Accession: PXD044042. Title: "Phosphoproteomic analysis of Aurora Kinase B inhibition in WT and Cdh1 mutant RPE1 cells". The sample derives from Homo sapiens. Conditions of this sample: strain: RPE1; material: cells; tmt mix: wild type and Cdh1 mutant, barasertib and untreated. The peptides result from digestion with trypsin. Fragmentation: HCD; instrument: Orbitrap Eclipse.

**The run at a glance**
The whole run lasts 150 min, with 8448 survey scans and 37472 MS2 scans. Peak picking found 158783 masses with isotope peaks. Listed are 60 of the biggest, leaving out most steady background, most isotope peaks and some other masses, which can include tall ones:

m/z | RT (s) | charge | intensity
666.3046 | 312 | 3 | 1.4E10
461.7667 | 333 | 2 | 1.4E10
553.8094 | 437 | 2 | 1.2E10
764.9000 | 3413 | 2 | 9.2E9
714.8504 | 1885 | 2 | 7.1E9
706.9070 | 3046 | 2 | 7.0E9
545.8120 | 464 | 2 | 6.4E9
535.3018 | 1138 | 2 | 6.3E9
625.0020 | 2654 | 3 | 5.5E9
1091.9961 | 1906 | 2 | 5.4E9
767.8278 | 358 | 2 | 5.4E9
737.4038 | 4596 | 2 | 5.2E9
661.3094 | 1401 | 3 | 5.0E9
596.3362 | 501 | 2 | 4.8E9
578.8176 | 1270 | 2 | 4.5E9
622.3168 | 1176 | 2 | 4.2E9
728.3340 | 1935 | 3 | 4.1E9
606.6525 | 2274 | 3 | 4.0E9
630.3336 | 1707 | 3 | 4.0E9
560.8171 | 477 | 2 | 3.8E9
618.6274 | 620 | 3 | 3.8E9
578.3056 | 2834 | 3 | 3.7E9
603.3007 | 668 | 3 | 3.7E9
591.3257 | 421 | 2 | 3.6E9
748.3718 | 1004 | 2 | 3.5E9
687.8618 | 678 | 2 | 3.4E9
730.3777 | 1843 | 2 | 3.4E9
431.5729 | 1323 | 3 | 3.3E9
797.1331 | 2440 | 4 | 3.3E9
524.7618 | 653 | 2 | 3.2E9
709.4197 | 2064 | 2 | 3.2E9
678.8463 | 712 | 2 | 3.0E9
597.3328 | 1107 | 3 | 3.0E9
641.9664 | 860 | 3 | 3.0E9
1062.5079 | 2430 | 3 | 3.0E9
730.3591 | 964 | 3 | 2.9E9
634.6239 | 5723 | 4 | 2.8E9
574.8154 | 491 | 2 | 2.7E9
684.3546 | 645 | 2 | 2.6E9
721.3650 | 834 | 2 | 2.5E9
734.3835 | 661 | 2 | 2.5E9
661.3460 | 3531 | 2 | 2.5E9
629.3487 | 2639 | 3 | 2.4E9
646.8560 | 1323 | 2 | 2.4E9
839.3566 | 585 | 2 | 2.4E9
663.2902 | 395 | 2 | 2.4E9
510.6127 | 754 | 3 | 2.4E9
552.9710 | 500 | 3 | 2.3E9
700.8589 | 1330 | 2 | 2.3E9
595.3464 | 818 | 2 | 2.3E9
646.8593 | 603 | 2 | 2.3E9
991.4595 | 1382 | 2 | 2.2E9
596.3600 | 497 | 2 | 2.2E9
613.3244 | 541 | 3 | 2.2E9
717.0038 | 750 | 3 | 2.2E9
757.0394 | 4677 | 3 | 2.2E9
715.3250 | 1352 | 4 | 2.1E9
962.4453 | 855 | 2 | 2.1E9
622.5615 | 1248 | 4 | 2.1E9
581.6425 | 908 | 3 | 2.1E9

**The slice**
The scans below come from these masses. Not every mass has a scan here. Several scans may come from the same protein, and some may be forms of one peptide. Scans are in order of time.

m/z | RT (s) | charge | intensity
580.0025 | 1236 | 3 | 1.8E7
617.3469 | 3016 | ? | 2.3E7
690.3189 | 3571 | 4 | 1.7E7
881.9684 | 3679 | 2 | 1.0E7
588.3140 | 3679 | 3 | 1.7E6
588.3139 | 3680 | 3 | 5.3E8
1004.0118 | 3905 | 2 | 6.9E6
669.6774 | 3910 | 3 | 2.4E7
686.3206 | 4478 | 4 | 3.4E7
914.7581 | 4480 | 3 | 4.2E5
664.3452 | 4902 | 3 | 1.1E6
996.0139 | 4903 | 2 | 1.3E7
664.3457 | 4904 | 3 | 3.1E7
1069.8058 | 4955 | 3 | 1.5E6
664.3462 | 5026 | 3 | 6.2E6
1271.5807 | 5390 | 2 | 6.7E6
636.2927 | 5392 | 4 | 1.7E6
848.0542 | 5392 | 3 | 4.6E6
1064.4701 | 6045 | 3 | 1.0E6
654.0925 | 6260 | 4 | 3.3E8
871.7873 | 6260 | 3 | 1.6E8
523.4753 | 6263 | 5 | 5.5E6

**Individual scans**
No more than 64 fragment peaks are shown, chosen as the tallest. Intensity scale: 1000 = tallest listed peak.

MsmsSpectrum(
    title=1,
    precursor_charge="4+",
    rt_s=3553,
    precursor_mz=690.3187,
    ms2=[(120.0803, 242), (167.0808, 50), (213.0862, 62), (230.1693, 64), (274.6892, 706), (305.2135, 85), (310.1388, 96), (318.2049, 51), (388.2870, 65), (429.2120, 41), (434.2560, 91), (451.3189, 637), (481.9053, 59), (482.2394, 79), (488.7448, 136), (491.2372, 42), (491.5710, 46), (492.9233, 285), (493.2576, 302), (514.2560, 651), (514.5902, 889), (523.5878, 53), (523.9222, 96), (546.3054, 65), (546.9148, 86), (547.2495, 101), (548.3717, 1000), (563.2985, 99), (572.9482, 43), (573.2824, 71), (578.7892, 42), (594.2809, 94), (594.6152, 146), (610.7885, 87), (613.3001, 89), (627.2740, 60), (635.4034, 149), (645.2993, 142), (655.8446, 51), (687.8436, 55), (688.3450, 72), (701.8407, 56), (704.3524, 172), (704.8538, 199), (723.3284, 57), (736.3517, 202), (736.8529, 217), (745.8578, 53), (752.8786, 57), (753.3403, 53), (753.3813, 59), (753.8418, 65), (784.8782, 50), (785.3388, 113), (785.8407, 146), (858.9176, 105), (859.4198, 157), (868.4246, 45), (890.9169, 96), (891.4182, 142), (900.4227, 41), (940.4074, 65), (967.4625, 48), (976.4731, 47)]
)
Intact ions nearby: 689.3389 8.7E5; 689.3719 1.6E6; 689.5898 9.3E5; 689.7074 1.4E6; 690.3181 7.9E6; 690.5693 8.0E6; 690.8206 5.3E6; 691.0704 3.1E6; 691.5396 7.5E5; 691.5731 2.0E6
Assignment: [TMTpro]-EEC[Carbamidomethyl]PRPM[Oxidation]S[Phospho]IS[Phospho]PPDFSPK[TMTpro] - almost certain
Peak annotations: imm. F (120.08), y2 2+ (274.69), whole tag (305.21), internal-PPD (310.14), y3 2+ (318.20), b1 (434.26), y1 (451.32), b5 2+ (488.74), y7 2+ (546.31), y2 (548.37), b2 (563.30), b7 2+ (610.79), y3 (635.40), b8-H3PO4 2+ (645.30), b9-H3PO4 2+ (701.84), b3 (723.33), b10-H3PO4 2+ (785.34), b10-H3PO4 2+ iso1 (785.84), b5 (976.47)

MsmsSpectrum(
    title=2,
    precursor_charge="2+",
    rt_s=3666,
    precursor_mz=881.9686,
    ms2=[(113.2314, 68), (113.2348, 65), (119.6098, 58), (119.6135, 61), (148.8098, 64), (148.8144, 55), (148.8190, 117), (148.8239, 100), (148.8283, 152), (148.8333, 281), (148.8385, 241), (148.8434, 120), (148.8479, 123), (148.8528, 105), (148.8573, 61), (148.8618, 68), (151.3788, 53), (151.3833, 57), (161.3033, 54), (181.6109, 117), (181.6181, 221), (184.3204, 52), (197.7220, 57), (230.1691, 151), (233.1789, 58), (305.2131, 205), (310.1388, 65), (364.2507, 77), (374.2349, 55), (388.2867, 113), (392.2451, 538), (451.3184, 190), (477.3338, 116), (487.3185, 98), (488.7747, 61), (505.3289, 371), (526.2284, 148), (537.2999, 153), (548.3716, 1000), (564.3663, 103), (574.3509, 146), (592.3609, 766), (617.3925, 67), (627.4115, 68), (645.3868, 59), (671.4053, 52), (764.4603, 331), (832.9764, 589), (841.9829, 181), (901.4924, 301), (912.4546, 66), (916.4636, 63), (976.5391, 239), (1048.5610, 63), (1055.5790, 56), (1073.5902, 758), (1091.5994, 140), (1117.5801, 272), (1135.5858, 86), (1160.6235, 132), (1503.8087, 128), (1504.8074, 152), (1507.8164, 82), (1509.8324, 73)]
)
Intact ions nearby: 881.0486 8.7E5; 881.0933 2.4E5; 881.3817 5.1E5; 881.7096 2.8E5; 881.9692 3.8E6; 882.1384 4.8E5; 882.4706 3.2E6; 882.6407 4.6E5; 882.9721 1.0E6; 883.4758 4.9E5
Assignment: [TMTpro]-SISPPDFS[Phospho]PK[TMTpro] - almost certain
Peak annotations: whole tag (305.21), internal-PPD (310.14), a1 (364.25), b1 (392.25), y1 (451.32), a2 (477.33), b2-H2O (487.32), y6-H3PO4 2+ (488.77), b2 (505.33), y7-H3PO4 2+ (537.30), y2 (548.37), a3 (564.37), b3-H2O (574.35), b3 (592.36), y3-H3PO4 (617.39), b4-H2O (671.41), y4-H3PO4 (764.46), p-H3PO4 2+ (832.98), b6 (901.49), y6-H3PO4 (976.54), b7 (1048.56), y7-H3PO4 (1073.59), b8-H3PO4 (1117.58), y8-H3PO4 (1160.62)

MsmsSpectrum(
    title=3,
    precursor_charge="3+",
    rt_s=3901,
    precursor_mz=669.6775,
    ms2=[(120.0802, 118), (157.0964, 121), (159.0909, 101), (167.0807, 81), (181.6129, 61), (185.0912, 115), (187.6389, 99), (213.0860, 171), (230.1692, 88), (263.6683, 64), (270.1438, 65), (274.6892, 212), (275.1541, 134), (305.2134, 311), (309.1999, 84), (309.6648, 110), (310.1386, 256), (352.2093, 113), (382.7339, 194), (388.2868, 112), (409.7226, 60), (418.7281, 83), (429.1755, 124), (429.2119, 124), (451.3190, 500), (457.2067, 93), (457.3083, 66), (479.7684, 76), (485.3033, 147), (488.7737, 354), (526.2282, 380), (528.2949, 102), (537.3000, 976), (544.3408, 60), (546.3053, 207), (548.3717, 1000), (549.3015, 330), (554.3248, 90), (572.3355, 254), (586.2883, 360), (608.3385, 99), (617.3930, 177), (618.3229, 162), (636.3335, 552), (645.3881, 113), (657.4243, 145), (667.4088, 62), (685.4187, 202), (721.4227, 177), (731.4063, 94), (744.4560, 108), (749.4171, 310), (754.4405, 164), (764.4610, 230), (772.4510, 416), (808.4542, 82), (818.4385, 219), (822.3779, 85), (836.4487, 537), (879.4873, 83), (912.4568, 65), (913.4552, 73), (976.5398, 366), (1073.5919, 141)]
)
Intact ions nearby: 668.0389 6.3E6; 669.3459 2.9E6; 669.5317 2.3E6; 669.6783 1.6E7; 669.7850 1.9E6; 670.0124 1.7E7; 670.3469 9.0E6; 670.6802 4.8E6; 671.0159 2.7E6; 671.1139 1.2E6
Relative to scan 1, this peptide measures about 751.24 Da lighter. Shared peaks include that scan's y1, y2 and y2 2+.
Assignment: [TMTpro]-PM[Oxidation]SISPPDFS[Phospho]PK[TMTpro] - almost certain
Peak annotations: imm. F (120.08), internal-SP-CO (157.10), internal-SP-H2O (167.08), internal-SP (185.09), internal-PD (213.09), y2 2+ (274.69), whole tag (305.21), y3-H3PO4 2+ (309.20), internal-PPD (310.14), y4-H3PO4 2+ (382.73), y1 (451.32), internal-PPDF (457.21), b2-CH4SO (485.30), y6-H3PO4 2+ (488.77), y7-H3PO4 2+ (537.30), y2 (548.37), b2 (549.30), b3-CH4SO (572.34), y7 2+ (586.29), a3 (608.34), y3-H3PO4 (617.39), b3-H2O (618.32), b3 (636.33), b4-CH4SO (685.42), a4 (721.42), b4-H2O (731.41), b4 (749.42), y4-H3PO4 (764.46), b5-CH4SO (772.45), a5 (808.45), b5-H2O (818.44), b5 (836.45), y5-H3PO4 (879.49), y6-H3PO4 (976.54), y7-H3PO4 (1073.59)

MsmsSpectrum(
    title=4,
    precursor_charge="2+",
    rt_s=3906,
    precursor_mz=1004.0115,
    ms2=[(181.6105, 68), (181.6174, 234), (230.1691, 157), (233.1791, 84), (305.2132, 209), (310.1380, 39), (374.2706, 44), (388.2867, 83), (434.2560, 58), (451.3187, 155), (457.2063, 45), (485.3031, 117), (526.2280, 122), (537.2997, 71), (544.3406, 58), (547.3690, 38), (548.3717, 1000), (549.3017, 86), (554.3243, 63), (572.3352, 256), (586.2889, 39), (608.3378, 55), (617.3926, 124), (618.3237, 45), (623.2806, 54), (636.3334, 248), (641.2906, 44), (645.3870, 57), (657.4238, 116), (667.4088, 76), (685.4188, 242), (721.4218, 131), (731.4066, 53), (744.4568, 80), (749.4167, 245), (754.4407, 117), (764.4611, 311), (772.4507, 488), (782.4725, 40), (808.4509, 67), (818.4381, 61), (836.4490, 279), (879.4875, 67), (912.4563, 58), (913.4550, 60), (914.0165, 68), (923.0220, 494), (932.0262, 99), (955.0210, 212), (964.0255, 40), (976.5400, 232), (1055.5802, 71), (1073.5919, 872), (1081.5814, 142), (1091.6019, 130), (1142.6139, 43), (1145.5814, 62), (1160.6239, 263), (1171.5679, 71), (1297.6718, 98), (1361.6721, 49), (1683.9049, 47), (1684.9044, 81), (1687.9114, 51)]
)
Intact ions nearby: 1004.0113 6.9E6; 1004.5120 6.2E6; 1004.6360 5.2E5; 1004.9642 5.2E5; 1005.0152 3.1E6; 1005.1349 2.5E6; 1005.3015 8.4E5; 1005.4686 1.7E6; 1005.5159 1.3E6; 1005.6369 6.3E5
Same neutral mass as scan 3, in a different charge state and at about the same time. The peaks in common include scan 3's b2, b3, b4, b5, y1, y2 and y7 2+.
Assignment: [TMTpro]-PM[Oxidation]SISPPDFS[Phospho]PK[TMTpro] - almost certain
Peak annotations: whole tag (305.21), internal-PPD (310.14), a1 (374.27), y1 (451.32), internal-PPDF (457.21), b2-CH4SO (485.30), y7-H3PO4 2+ (537.30), y2 (548.37), b2 (549.30), b3-CH4SO (572.34), y7 2+ (586.29), a3 (608.34), y3-H3PO4 (617.39), b3-H2O (618.32), b3 (636.33), b4-CH4SO (685.42), a4 (721.42), b4-H2O (731.41), b4 (749.42), y4-H3PO4 (764.46), b5-CH4SO (772.45), a5 (808.45), b5-H2O (818.44), b5 (836.45), y5-H3PO4 (879.49), p-H3PO4 2+ (955.02), y6-H3PO4 (976.54), y7-H3PO4 (1073.59), b8-CH4SO (1081.58), b8 (1145.58), y8-H3PO4 (1160.62), y7 (1171.57), b10-H3PO4 (1361.67)

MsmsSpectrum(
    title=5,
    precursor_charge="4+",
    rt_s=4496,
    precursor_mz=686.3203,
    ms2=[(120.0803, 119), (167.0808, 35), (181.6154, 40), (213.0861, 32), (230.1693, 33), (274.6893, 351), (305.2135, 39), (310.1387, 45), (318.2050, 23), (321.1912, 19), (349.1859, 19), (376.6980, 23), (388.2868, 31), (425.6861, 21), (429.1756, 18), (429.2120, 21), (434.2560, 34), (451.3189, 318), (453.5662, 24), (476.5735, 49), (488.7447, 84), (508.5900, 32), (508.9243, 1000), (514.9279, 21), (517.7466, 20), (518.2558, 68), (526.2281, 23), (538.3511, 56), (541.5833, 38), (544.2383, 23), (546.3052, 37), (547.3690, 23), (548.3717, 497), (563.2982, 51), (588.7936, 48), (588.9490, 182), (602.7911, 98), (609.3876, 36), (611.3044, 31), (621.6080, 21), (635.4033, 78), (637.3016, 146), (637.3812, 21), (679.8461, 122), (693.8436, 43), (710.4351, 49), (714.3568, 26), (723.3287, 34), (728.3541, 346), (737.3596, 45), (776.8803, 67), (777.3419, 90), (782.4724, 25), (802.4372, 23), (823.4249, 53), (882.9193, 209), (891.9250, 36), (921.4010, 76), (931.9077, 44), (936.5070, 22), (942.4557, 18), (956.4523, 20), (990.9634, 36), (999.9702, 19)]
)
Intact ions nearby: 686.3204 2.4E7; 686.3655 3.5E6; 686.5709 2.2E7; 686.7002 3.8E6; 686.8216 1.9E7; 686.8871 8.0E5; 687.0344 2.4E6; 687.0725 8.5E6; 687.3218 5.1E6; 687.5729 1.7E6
Against scan 1, the neutral mass is about 15.99 Da lighter. Shared peaks include that scan's b3, b5 2+, y1, y2, y2 2+, y3, y3 2+ and y7 2+. Shifted by that mass, divided by the ion's charge: scan 1's b7 2+ to 602.79.
Assignment: [TMTpro]-EEC[Carbamidomethyl]PRPMS[Phospho]IS[Phospho]PPDFSPK[TMTpro] - almost certain
Peak annotations: imm. F (120.08), y2 2+ (274.69), whole tag (305.21), internal-PPD (310.14), y3 2+ (318.21), b1 (434.26), y1 (451.32), b5 2+ (488.74), internal-PPDFS (544.24), y7 2+ (546.31), y2 (548.37), b2 (563.30), b7 2+ (602.79), y3 (635.40), b8-H3PO4 2+ (637.30), b9-H3PO4 2+ (693.84), b3 (723.33), b10-H3PO4 2+ (777.34), y4 (782.47), b13-H3PO4 2+ (931.91)

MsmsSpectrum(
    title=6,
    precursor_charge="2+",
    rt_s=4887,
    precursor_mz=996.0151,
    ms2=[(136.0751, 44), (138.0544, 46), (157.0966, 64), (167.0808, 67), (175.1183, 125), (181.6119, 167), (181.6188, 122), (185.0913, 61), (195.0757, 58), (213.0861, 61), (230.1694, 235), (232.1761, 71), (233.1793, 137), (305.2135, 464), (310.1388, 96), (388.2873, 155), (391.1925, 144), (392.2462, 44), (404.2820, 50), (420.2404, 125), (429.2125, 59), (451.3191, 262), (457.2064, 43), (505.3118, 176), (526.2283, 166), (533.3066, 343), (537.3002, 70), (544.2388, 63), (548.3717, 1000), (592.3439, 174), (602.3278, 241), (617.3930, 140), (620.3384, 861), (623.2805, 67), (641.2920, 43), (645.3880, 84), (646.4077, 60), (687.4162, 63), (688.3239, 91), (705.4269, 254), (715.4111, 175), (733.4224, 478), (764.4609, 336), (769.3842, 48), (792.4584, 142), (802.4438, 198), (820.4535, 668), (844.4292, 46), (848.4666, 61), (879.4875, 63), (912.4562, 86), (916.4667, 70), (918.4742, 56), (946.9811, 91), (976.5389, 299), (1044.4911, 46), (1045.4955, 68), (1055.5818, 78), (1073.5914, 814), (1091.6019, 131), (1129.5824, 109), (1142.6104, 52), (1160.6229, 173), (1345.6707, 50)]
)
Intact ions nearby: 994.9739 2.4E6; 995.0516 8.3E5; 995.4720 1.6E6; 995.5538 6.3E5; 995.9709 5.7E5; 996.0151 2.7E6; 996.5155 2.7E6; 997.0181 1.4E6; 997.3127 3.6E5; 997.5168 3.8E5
Compared with scan 4, this peptide measures about 15.99 Da lighter. The peaks in common include scan 4's y1 and y2. Moved by the same mass: that scan's b2 to 533.31, b3 to 620.34, b4 to 733.42, b5 to 820.45, b8 to 1129.58.
Assignment: [TMTpro]-PMSISPPDFS[Phospho]PK[TMTpro] - almost certain
Peak annotations: internal-SP-CO (157.10), internal-SP-H2O (167.08), internal-SP (185.09), internal-PD (213.09), whole tag (305.21), internal-PPD (310.14), y1 (451.32), internal-PPDF (457.21), a2 (505.31), b2 (533.31), y7-H3PO4 2+ (537.30), y2 (548.37), a3 (592.34), b3-H2O (602.33), y3-H3PO4 (617.39), b3 (620.34), a4 (705.43), b4-H2O (715.41), b4 (733.42), y4-H3PO4 (764.46), a5 (792.46), b5-H2O (802.44), b5 (820.45), y4-H2O (844.43), y5-H3PO4 (879.49), y6-H3PO4 (976.54), y7-H3PO4 (1073.59), b8 (1129.58), y8-H3PO4 (1160.62), b10-H3PO4 (1345.67)

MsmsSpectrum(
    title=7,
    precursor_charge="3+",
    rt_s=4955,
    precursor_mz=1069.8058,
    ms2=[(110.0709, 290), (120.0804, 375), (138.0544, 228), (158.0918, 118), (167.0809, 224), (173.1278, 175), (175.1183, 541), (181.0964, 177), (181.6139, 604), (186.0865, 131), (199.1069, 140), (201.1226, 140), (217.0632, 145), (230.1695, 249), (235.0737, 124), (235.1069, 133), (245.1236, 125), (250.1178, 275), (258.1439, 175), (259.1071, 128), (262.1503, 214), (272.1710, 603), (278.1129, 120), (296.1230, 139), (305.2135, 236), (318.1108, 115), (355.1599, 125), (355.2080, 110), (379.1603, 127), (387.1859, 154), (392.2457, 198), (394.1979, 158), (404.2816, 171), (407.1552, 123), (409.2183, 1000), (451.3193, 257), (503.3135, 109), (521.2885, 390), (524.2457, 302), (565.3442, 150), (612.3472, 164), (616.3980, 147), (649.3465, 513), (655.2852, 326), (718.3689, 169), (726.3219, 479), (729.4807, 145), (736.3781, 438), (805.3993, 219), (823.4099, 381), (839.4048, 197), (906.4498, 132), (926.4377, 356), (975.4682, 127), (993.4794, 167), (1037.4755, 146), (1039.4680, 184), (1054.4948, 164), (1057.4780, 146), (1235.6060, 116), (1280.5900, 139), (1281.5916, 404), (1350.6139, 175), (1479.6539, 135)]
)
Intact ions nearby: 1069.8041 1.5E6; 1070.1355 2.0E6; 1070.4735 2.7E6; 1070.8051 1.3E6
Assignment: [TMTpro]-SEQSSM[Oxidation]S[Phospho]IEFGQESPEQSLAMDFSR - about even or [TMTpro]-SEQSSM[Oxidation]SIEFGQES[Phospho]PEQSLAMDFSR - about even
Peak annotations (top candidate): imm. F (120.08), y1-NH3 (158.09), internal-SL-CO (173.13), y1 (175.12), internal-GQ (186.09), internal-SL (201.12), internal-SM[Oxidation]-H2O (217.06), internal-SM[Oxidation] (235.07), internal-FS (235.11), y2-NH3 (245.12), y2 (262.15), whole tag (305.21), internal-AMD (318.11), internal-PEQ (355.16), b1 (392.25), y3 (409.22), b2 (521.29), y4 (524.25), b3 (649.35), y5 (655.29), b4-H2O (718.37), y6 (726.32), b4 (736.38), b5-H2O (805.40), b5 (823.41), y7 (839.40), b6-CH4SO (906.45), y8 (926.44), y9-NH3 (1037.48), b7-H3PO4 (1039.47), y9 (1054.49), y11 (1280.59), b9-H3PO4 (1281.59)

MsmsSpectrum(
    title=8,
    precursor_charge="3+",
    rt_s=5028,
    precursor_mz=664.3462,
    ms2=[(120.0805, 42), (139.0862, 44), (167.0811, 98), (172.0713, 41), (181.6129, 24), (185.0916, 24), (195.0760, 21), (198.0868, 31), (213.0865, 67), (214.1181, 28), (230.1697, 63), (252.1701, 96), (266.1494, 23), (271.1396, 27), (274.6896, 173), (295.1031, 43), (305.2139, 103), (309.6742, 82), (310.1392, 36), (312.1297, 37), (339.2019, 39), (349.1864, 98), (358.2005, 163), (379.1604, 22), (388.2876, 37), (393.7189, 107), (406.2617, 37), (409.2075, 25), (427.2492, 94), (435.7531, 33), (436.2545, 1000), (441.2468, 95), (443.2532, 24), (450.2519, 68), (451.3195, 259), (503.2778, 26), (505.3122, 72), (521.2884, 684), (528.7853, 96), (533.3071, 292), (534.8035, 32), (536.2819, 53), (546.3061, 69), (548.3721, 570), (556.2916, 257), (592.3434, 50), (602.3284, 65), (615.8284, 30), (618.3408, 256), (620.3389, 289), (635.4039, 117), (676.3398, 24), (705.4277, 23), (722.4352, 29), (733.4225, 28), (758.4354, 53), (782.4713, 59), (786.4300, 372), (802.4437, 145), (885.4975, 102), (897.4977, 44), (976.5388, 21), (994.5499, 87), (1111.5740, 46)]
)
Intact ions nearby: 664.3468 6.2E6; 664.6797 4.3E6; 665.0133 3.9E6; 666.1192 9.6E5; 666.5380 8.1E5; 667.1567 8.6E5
Same neutral mass as scan 6, at another charge, but 2 min later. A modification may sit on another residue here, which would move the fragments between the two sites. Recurring here: that scan's b2, b3, b4, y1 and y2.
Assignment: [TMTpro]-PMSIS[Phospho]PPDFSPK[TMTpro] - almost certain
Peak annotations: imm. F (120.08), y2 2+ (274.69), whole tag (305.21), internal-PPD (310.14), y1 (451.32), a2 (505.31), b2 (533.31), y7 2+ (546.31), y2 (548.37), a3 (592.34), b3-H2O (602.33), b3 (620.34), y3 (635.40), a4 (705.43), b4 (733.42), y4 (782.47), b5-H3PO4 (802.44), y5 (897.50), y6-H2O (976.54), y6 (994.55), b8-H3PO4 (1111.57)

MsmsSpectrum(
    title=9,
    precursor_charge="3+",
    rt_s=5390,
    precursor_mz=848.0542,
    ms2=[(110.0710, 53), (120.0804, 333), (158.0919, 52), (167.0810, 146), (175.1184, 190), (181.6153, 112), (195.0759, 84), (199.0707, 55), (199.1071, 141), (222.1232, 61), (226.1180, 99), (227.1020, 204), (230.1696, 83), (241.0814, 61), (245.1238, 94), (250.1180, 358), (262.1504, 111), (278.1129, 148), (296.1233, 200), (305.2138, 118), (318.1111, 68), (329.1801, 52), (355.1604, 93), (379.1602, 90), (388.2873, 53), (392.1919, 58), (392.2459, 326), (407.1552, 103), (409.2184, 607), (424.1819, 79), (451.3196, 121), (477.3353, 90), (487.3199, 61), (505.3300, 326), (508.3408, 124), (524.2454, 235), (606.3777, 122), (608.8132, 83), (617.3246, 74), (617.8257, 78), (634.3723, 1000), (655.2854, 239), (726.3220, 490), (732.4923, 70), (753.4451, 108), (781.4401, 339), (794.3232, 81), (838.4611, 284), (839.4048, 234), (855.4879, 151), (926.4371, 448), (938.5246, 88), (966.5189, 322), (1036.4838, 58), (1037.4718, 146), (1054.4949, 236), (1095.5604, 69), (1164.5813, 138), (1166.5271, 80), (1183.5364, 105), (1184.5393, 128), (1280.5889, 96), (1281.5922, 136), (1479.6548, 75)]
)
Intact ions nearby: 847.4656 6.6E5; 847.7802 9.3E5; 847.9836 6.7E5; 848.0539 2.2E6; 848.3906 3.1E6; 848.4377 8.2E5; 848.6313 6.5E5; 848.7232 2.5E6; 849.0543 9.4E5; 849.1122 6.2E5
Assignment: [TMTpro]-SIEFGQES[Phospho]PEQSLAMDFSR - almost certain
Peak annotations: imm. F (120.08), y1-NH3 (158.09), y1 (175.12), internal-PE-CO (199.11), internal-PE (227.10), y2-NH3 (245.12), y2 (262.15), whole tag (305.21), internal-AMD (318.11), internal-QSL (329.18), internal-PEQ (355.16), y3-NH3 (392.19), b1 (392.25), y3 (409.22), a2 (477.34), b2-H2O (487.32), b2 (505.33), y4 (524.25), a3 (606.38), b3 (634.37), y5 (655.29), y6 (726.32), a4 (753.45), b4 (781.44), b5 (838.46), y7 (839.40), y8 (926.44), a6 (938.52), b6 (966.52), y9-H2O (1036.48), y9-NH3 (1037.47), y9 (1054.49), b7 (1095.56), b8-H3PO4 (1164.58), y10 (1183.54), y10 iso1 (1184.54), y11 (1280.59), y11 iso1 (1281.59)

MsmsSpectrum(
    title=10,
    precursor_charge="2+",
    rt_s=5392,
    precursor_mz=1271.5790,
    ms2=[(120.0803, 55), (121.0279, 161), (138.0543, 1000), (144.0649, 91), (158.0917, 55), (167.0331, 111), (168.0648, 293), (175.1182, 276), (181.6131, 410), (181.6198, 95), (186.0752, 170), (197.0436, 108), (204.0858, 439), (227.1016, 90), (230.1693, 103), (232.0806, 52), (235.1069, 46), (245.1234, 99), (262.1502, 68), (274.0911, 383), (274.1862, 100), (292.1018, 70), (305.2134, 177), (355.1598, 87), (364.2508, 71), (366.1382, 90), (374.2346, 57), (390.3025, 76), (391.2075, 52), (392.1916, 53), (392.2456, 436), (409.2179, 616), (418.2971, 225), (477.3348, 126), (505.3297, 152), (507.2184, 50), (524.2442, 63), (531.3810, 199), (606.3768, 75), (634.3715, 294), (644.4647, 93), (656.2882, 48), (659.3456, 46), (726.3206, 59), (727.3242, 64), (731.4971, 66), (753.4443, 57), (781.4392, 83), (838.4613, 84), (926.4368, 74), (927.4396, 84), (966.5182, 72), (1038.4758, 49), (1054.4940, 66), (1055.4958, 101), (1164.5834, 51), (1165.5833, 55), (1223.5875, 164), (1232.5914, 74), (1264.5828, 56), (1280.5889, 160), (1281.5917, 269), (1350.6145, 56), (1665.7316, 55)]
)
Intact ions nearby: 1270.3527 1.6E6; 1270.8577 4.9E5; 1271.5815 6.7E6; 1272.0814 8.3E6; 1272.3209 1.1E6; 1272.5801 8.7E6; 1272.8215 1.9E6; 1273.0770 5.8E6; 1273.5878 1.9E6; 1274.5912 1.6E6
The same neutral mass as scan 9, in a different charge state and at about the same time. Recurring here: scan 9's y1, y2, y3, y4, y6, y8, y9 and y11.
Assignment: [TMTpro]-SIEFGQES[Phospho]PEQSLAMDFSR - almost certain
Peak annotations: imm. F (120.08), y1-NH3 (158.09), y1 (175.12), y2-NH3 (245.12), y2 (262.15), whole tag (305.21), internal-PEQ (355.16), a1 (364.25), y3-H2O (391.21), y3-NH3 (392.19), b1 (392.25), y3 (409.22), a2 (477.33), b2 (505.33), y4-NH3 (507.22), y4 (524.24), a3 (606.38), b3 (634.37), y6 (726.32), a4 (753.44), b4 (781.44), b5 (838.46), y8 (926.44), y8 iso1 (927.44), b6 (966.52), y9 (1054.49), b8-H3PO4 (1164.58), b8-H3PO4 iso1 (1165.58), y11 (1280.59)

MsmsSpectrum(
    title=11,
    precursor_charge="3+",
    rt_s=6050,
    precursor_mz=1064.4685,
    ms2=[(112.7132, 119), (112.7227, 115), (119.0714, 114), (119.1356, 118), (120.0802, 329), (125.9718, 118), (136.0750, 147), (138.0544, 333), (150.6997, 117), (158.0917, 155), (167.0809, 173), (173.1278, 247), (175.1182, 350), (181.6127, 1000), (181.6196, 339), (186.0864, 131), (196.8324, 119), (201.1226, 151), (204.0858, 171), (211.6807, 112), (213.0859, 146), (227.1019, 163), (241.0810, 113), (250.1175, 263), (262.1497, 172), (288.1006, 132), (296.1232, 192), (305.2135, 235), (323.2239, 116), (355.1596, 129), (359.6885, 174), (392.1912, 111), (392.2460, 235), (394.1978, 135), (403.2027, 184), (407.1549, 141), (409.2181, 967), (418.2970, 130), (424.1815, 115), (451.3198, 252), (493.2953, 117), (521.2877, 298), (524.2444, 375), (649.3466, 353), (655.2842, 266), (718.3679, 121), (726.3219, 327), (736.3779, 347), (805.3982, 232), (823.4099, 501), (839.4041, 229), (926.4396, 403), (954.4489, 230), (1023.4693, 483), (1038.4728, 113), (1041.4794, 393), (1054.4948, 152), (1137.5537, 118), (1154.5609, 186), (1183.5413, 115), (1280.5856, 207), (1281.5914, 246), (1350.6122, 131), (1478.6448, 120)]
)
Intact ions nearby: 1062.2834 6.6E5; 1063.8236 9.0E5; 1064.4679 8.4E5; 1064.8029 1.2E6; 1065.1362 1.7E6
Relative to scan 10, this peptide measures about 649.24 Da heavier. Shared peaks include scan 10's y1, y2, y3, y4, y6, y8, y9 and y11. Shifted by that mass: that scan's b2 to 1154.56 (b8 here).
Assignment: [TMTpro]-SEQSSMSIEFGQES[Phospho]PEQSLAMDFSR - almost certain
Peak annotations: imm. F (120.08), y1-NH3 (158.09), internal-SI-CO (173.13), y1 (175.12), internal-GQ (186.09), internal-SI (201.12), internal-PE (227.10), y2 (262.15), whole tag (305.21), internal-PEQ (355.16), y3-NH3 (392.19), b1 (392.25), internal-SLAM (403.20), y3 (409.22), a2 (493.30), b2 (521.29), y4 (524.24), b3 (649.35), y5 (655.28), b4-H2O (718.37), y6 (726.32), b4 (736.38), b5-H2O (805.40), b5 (823.41), y7 (839.40), y8 (926.44), b6 (954.45), b7-H2O (1023.47), b7 (1041.48), y9 (1054.49), b8 (1154.56), y10 (1183.54), y11 (1280.59), y11 iso1 (1281.59), y13-H3PO4 (1478.64)

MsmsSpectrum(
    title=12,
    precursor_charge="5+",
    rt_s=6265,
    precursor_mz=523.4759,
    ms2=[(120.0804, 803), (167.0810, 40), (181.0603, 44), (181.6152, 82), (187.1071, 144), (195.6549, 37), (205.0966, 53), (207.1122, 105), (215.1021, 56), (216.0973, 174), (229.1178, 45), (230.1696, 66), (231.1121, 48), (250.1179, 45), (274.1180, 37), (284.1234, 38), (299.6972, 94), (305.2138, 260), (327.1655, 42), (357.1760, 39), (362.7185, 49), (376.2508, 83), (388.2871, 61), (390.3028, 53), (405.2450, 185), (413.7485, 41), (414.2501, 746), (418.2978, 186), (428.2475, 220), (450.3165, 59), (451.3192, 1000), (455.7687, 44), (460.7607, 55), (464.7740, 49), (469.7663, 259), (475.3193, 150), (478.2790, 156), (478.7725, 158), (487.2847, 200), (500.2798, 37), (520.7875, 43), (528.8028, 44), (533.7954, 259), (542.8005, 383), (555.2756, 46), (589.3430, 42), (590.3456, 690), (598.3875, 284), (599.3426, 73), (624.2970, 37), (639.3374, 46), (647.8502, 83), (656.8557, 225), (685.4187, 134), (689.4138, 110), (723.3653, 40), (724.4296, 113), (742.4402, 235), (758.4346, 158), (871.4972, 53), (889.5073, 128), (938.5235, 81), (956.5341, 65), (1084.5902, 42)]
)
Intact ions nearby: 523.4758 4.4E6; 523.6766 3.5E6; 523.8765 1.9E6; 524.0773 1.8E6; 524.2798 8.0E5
Assignment: [TMTpro]-LGDVS[Phospho]PTQIDVSQFGSFK[TMTpro] - almost certain
Peak annotations: imm. F (120.08), internal-VS (187.11), internal-FG (205.10), internal-DV (215.10), internal-SQ (216.10), internal-ID (229.12), y2 2+ (299.70), whole tag (305.21), internal-PTQ (327.17), internal-QID (357.18), y4-H2O 2+ (362.72), a1 (390.30), b1 (418.30), y1 (451.32), b2 (475.32), y6-H2O 2+ (500.28), internal-PTQID (555.28), b3 (590.35), y2 (598.39), y3 (685.42), b4 (689.41), y4-H2O (724.43), y4 (742.44), b5-H3PO4 (758.43), y5-H2O (871.50), y5 (889.51), b7-H3PO4 (956.53), b8-H3PO4 (1084.59)

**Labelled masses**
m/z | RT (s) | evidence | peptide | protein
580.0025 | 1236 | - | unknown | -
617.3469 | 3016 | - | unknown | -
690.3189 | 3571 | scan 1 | [TMTpro]-EEC[Carbamidomethyl]PRPM[Oxidation]S[Phospho]IS[Phospho]PPDFSPK[TMTpro] | MAP1B
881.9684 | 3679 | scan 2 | [TMTpro]-SISPPDFS[Phospho]PK[TMTpro] | MAP1B
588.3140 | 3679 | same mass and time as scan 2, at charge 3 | [TMTpro]-SISPPDFS[Phospho]PK[TMTpro] | MAP1B
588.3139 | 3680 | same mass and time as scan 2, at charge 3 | [TMTpro]-SISPPDFS[Phospho]PK[TMTpro] | MAP1B
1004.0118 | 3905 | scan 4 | [TMTpro]-PM[Oxidation]SISPPDFS[Phospho]PK[TMTpro] | MAP1B
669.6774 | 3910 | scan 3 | [TMTpro]-PM[Oxidation]SISPPDFS[Phospho]PK[TMTpro] | MAP1B
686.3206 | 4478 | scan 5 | [TMTpro]-EEC[Carbamidomethyl]PRPMS[Phospho]IS[Phospho]PPDFSPK[TMTpro] | MAP1B
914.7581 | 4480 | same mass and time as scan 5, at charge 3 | [TMTpro]-EEC[Carbamidomethyl]PRPMS[Phospho]IS[Phospho]PPDFSPK[TMTpro] | MAP1B
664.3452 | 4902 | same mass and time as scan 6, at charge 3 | [TMTpro]-PMSISPPDFS[Phospho]PK[TMTpro] | MAP1B
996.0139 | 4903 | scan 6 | [TMTpro]-PMSISPPDFS[Phospho]PK[TMTpro] | MAP1B
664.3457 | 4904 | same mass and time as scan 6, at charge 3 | [TMTpro]-PMSISPPDFS[Phospho]PK[TMTpro] | MAP1B
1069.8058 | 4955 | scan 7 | [TMTpro]-SEQSSM[Oxidation]S[Phospho]IEFGQESPEQSLAMDFSR (site uncertain) | MAP1B
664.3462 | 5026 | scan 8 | [TMTpro]-PMSIS[Phospho]PPDFSPK[TMTpro] | MAP1B
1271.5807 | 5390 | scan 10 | [TMTpro]-SIEFGQES[Phospho]PEQSLAMDFSR | MAP1B
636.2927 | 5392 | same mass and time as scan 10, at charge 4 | [TMTpro]-SIEFGQES[Phospho]PEQSLAMDFSR | MAP1B
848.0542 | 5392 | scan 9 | [TMTpro]-SIEFGQES[Phospho]PEQSLAMDFSR | MAP1B
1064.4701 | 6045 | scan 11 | [TMTpro]-SEQSSMSIEFGQES[Phospho]PEQSLAMDFSR | MAP1B
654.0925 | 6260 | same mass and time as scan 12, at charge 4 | [TMTpro]-LGDVS[Phospho]PTQIDVSQFGSFK[TMTpro] | MAP1B
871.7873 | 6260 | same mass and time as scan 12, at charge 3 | [TMTpro]-LGDVS[Phospho]PTQIDVSQFGSFK[TMTpro] | MAP1B
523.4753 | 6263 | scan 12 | [TMTpro]-LGDVS[Phospho]PTQIDVSQFGSFK[TMTpro] | MAP1B

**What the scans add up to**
- Scans 1, 2, 3, 4, 5, 6, 7, 8, 9, 10, 11 and 12: 6 peptides of Microtubule-associated protein 1B (MAP1B, P46821). These scans cover residues 1497-1514, 1611-1627 and 1640-1664 of its 2468 residues.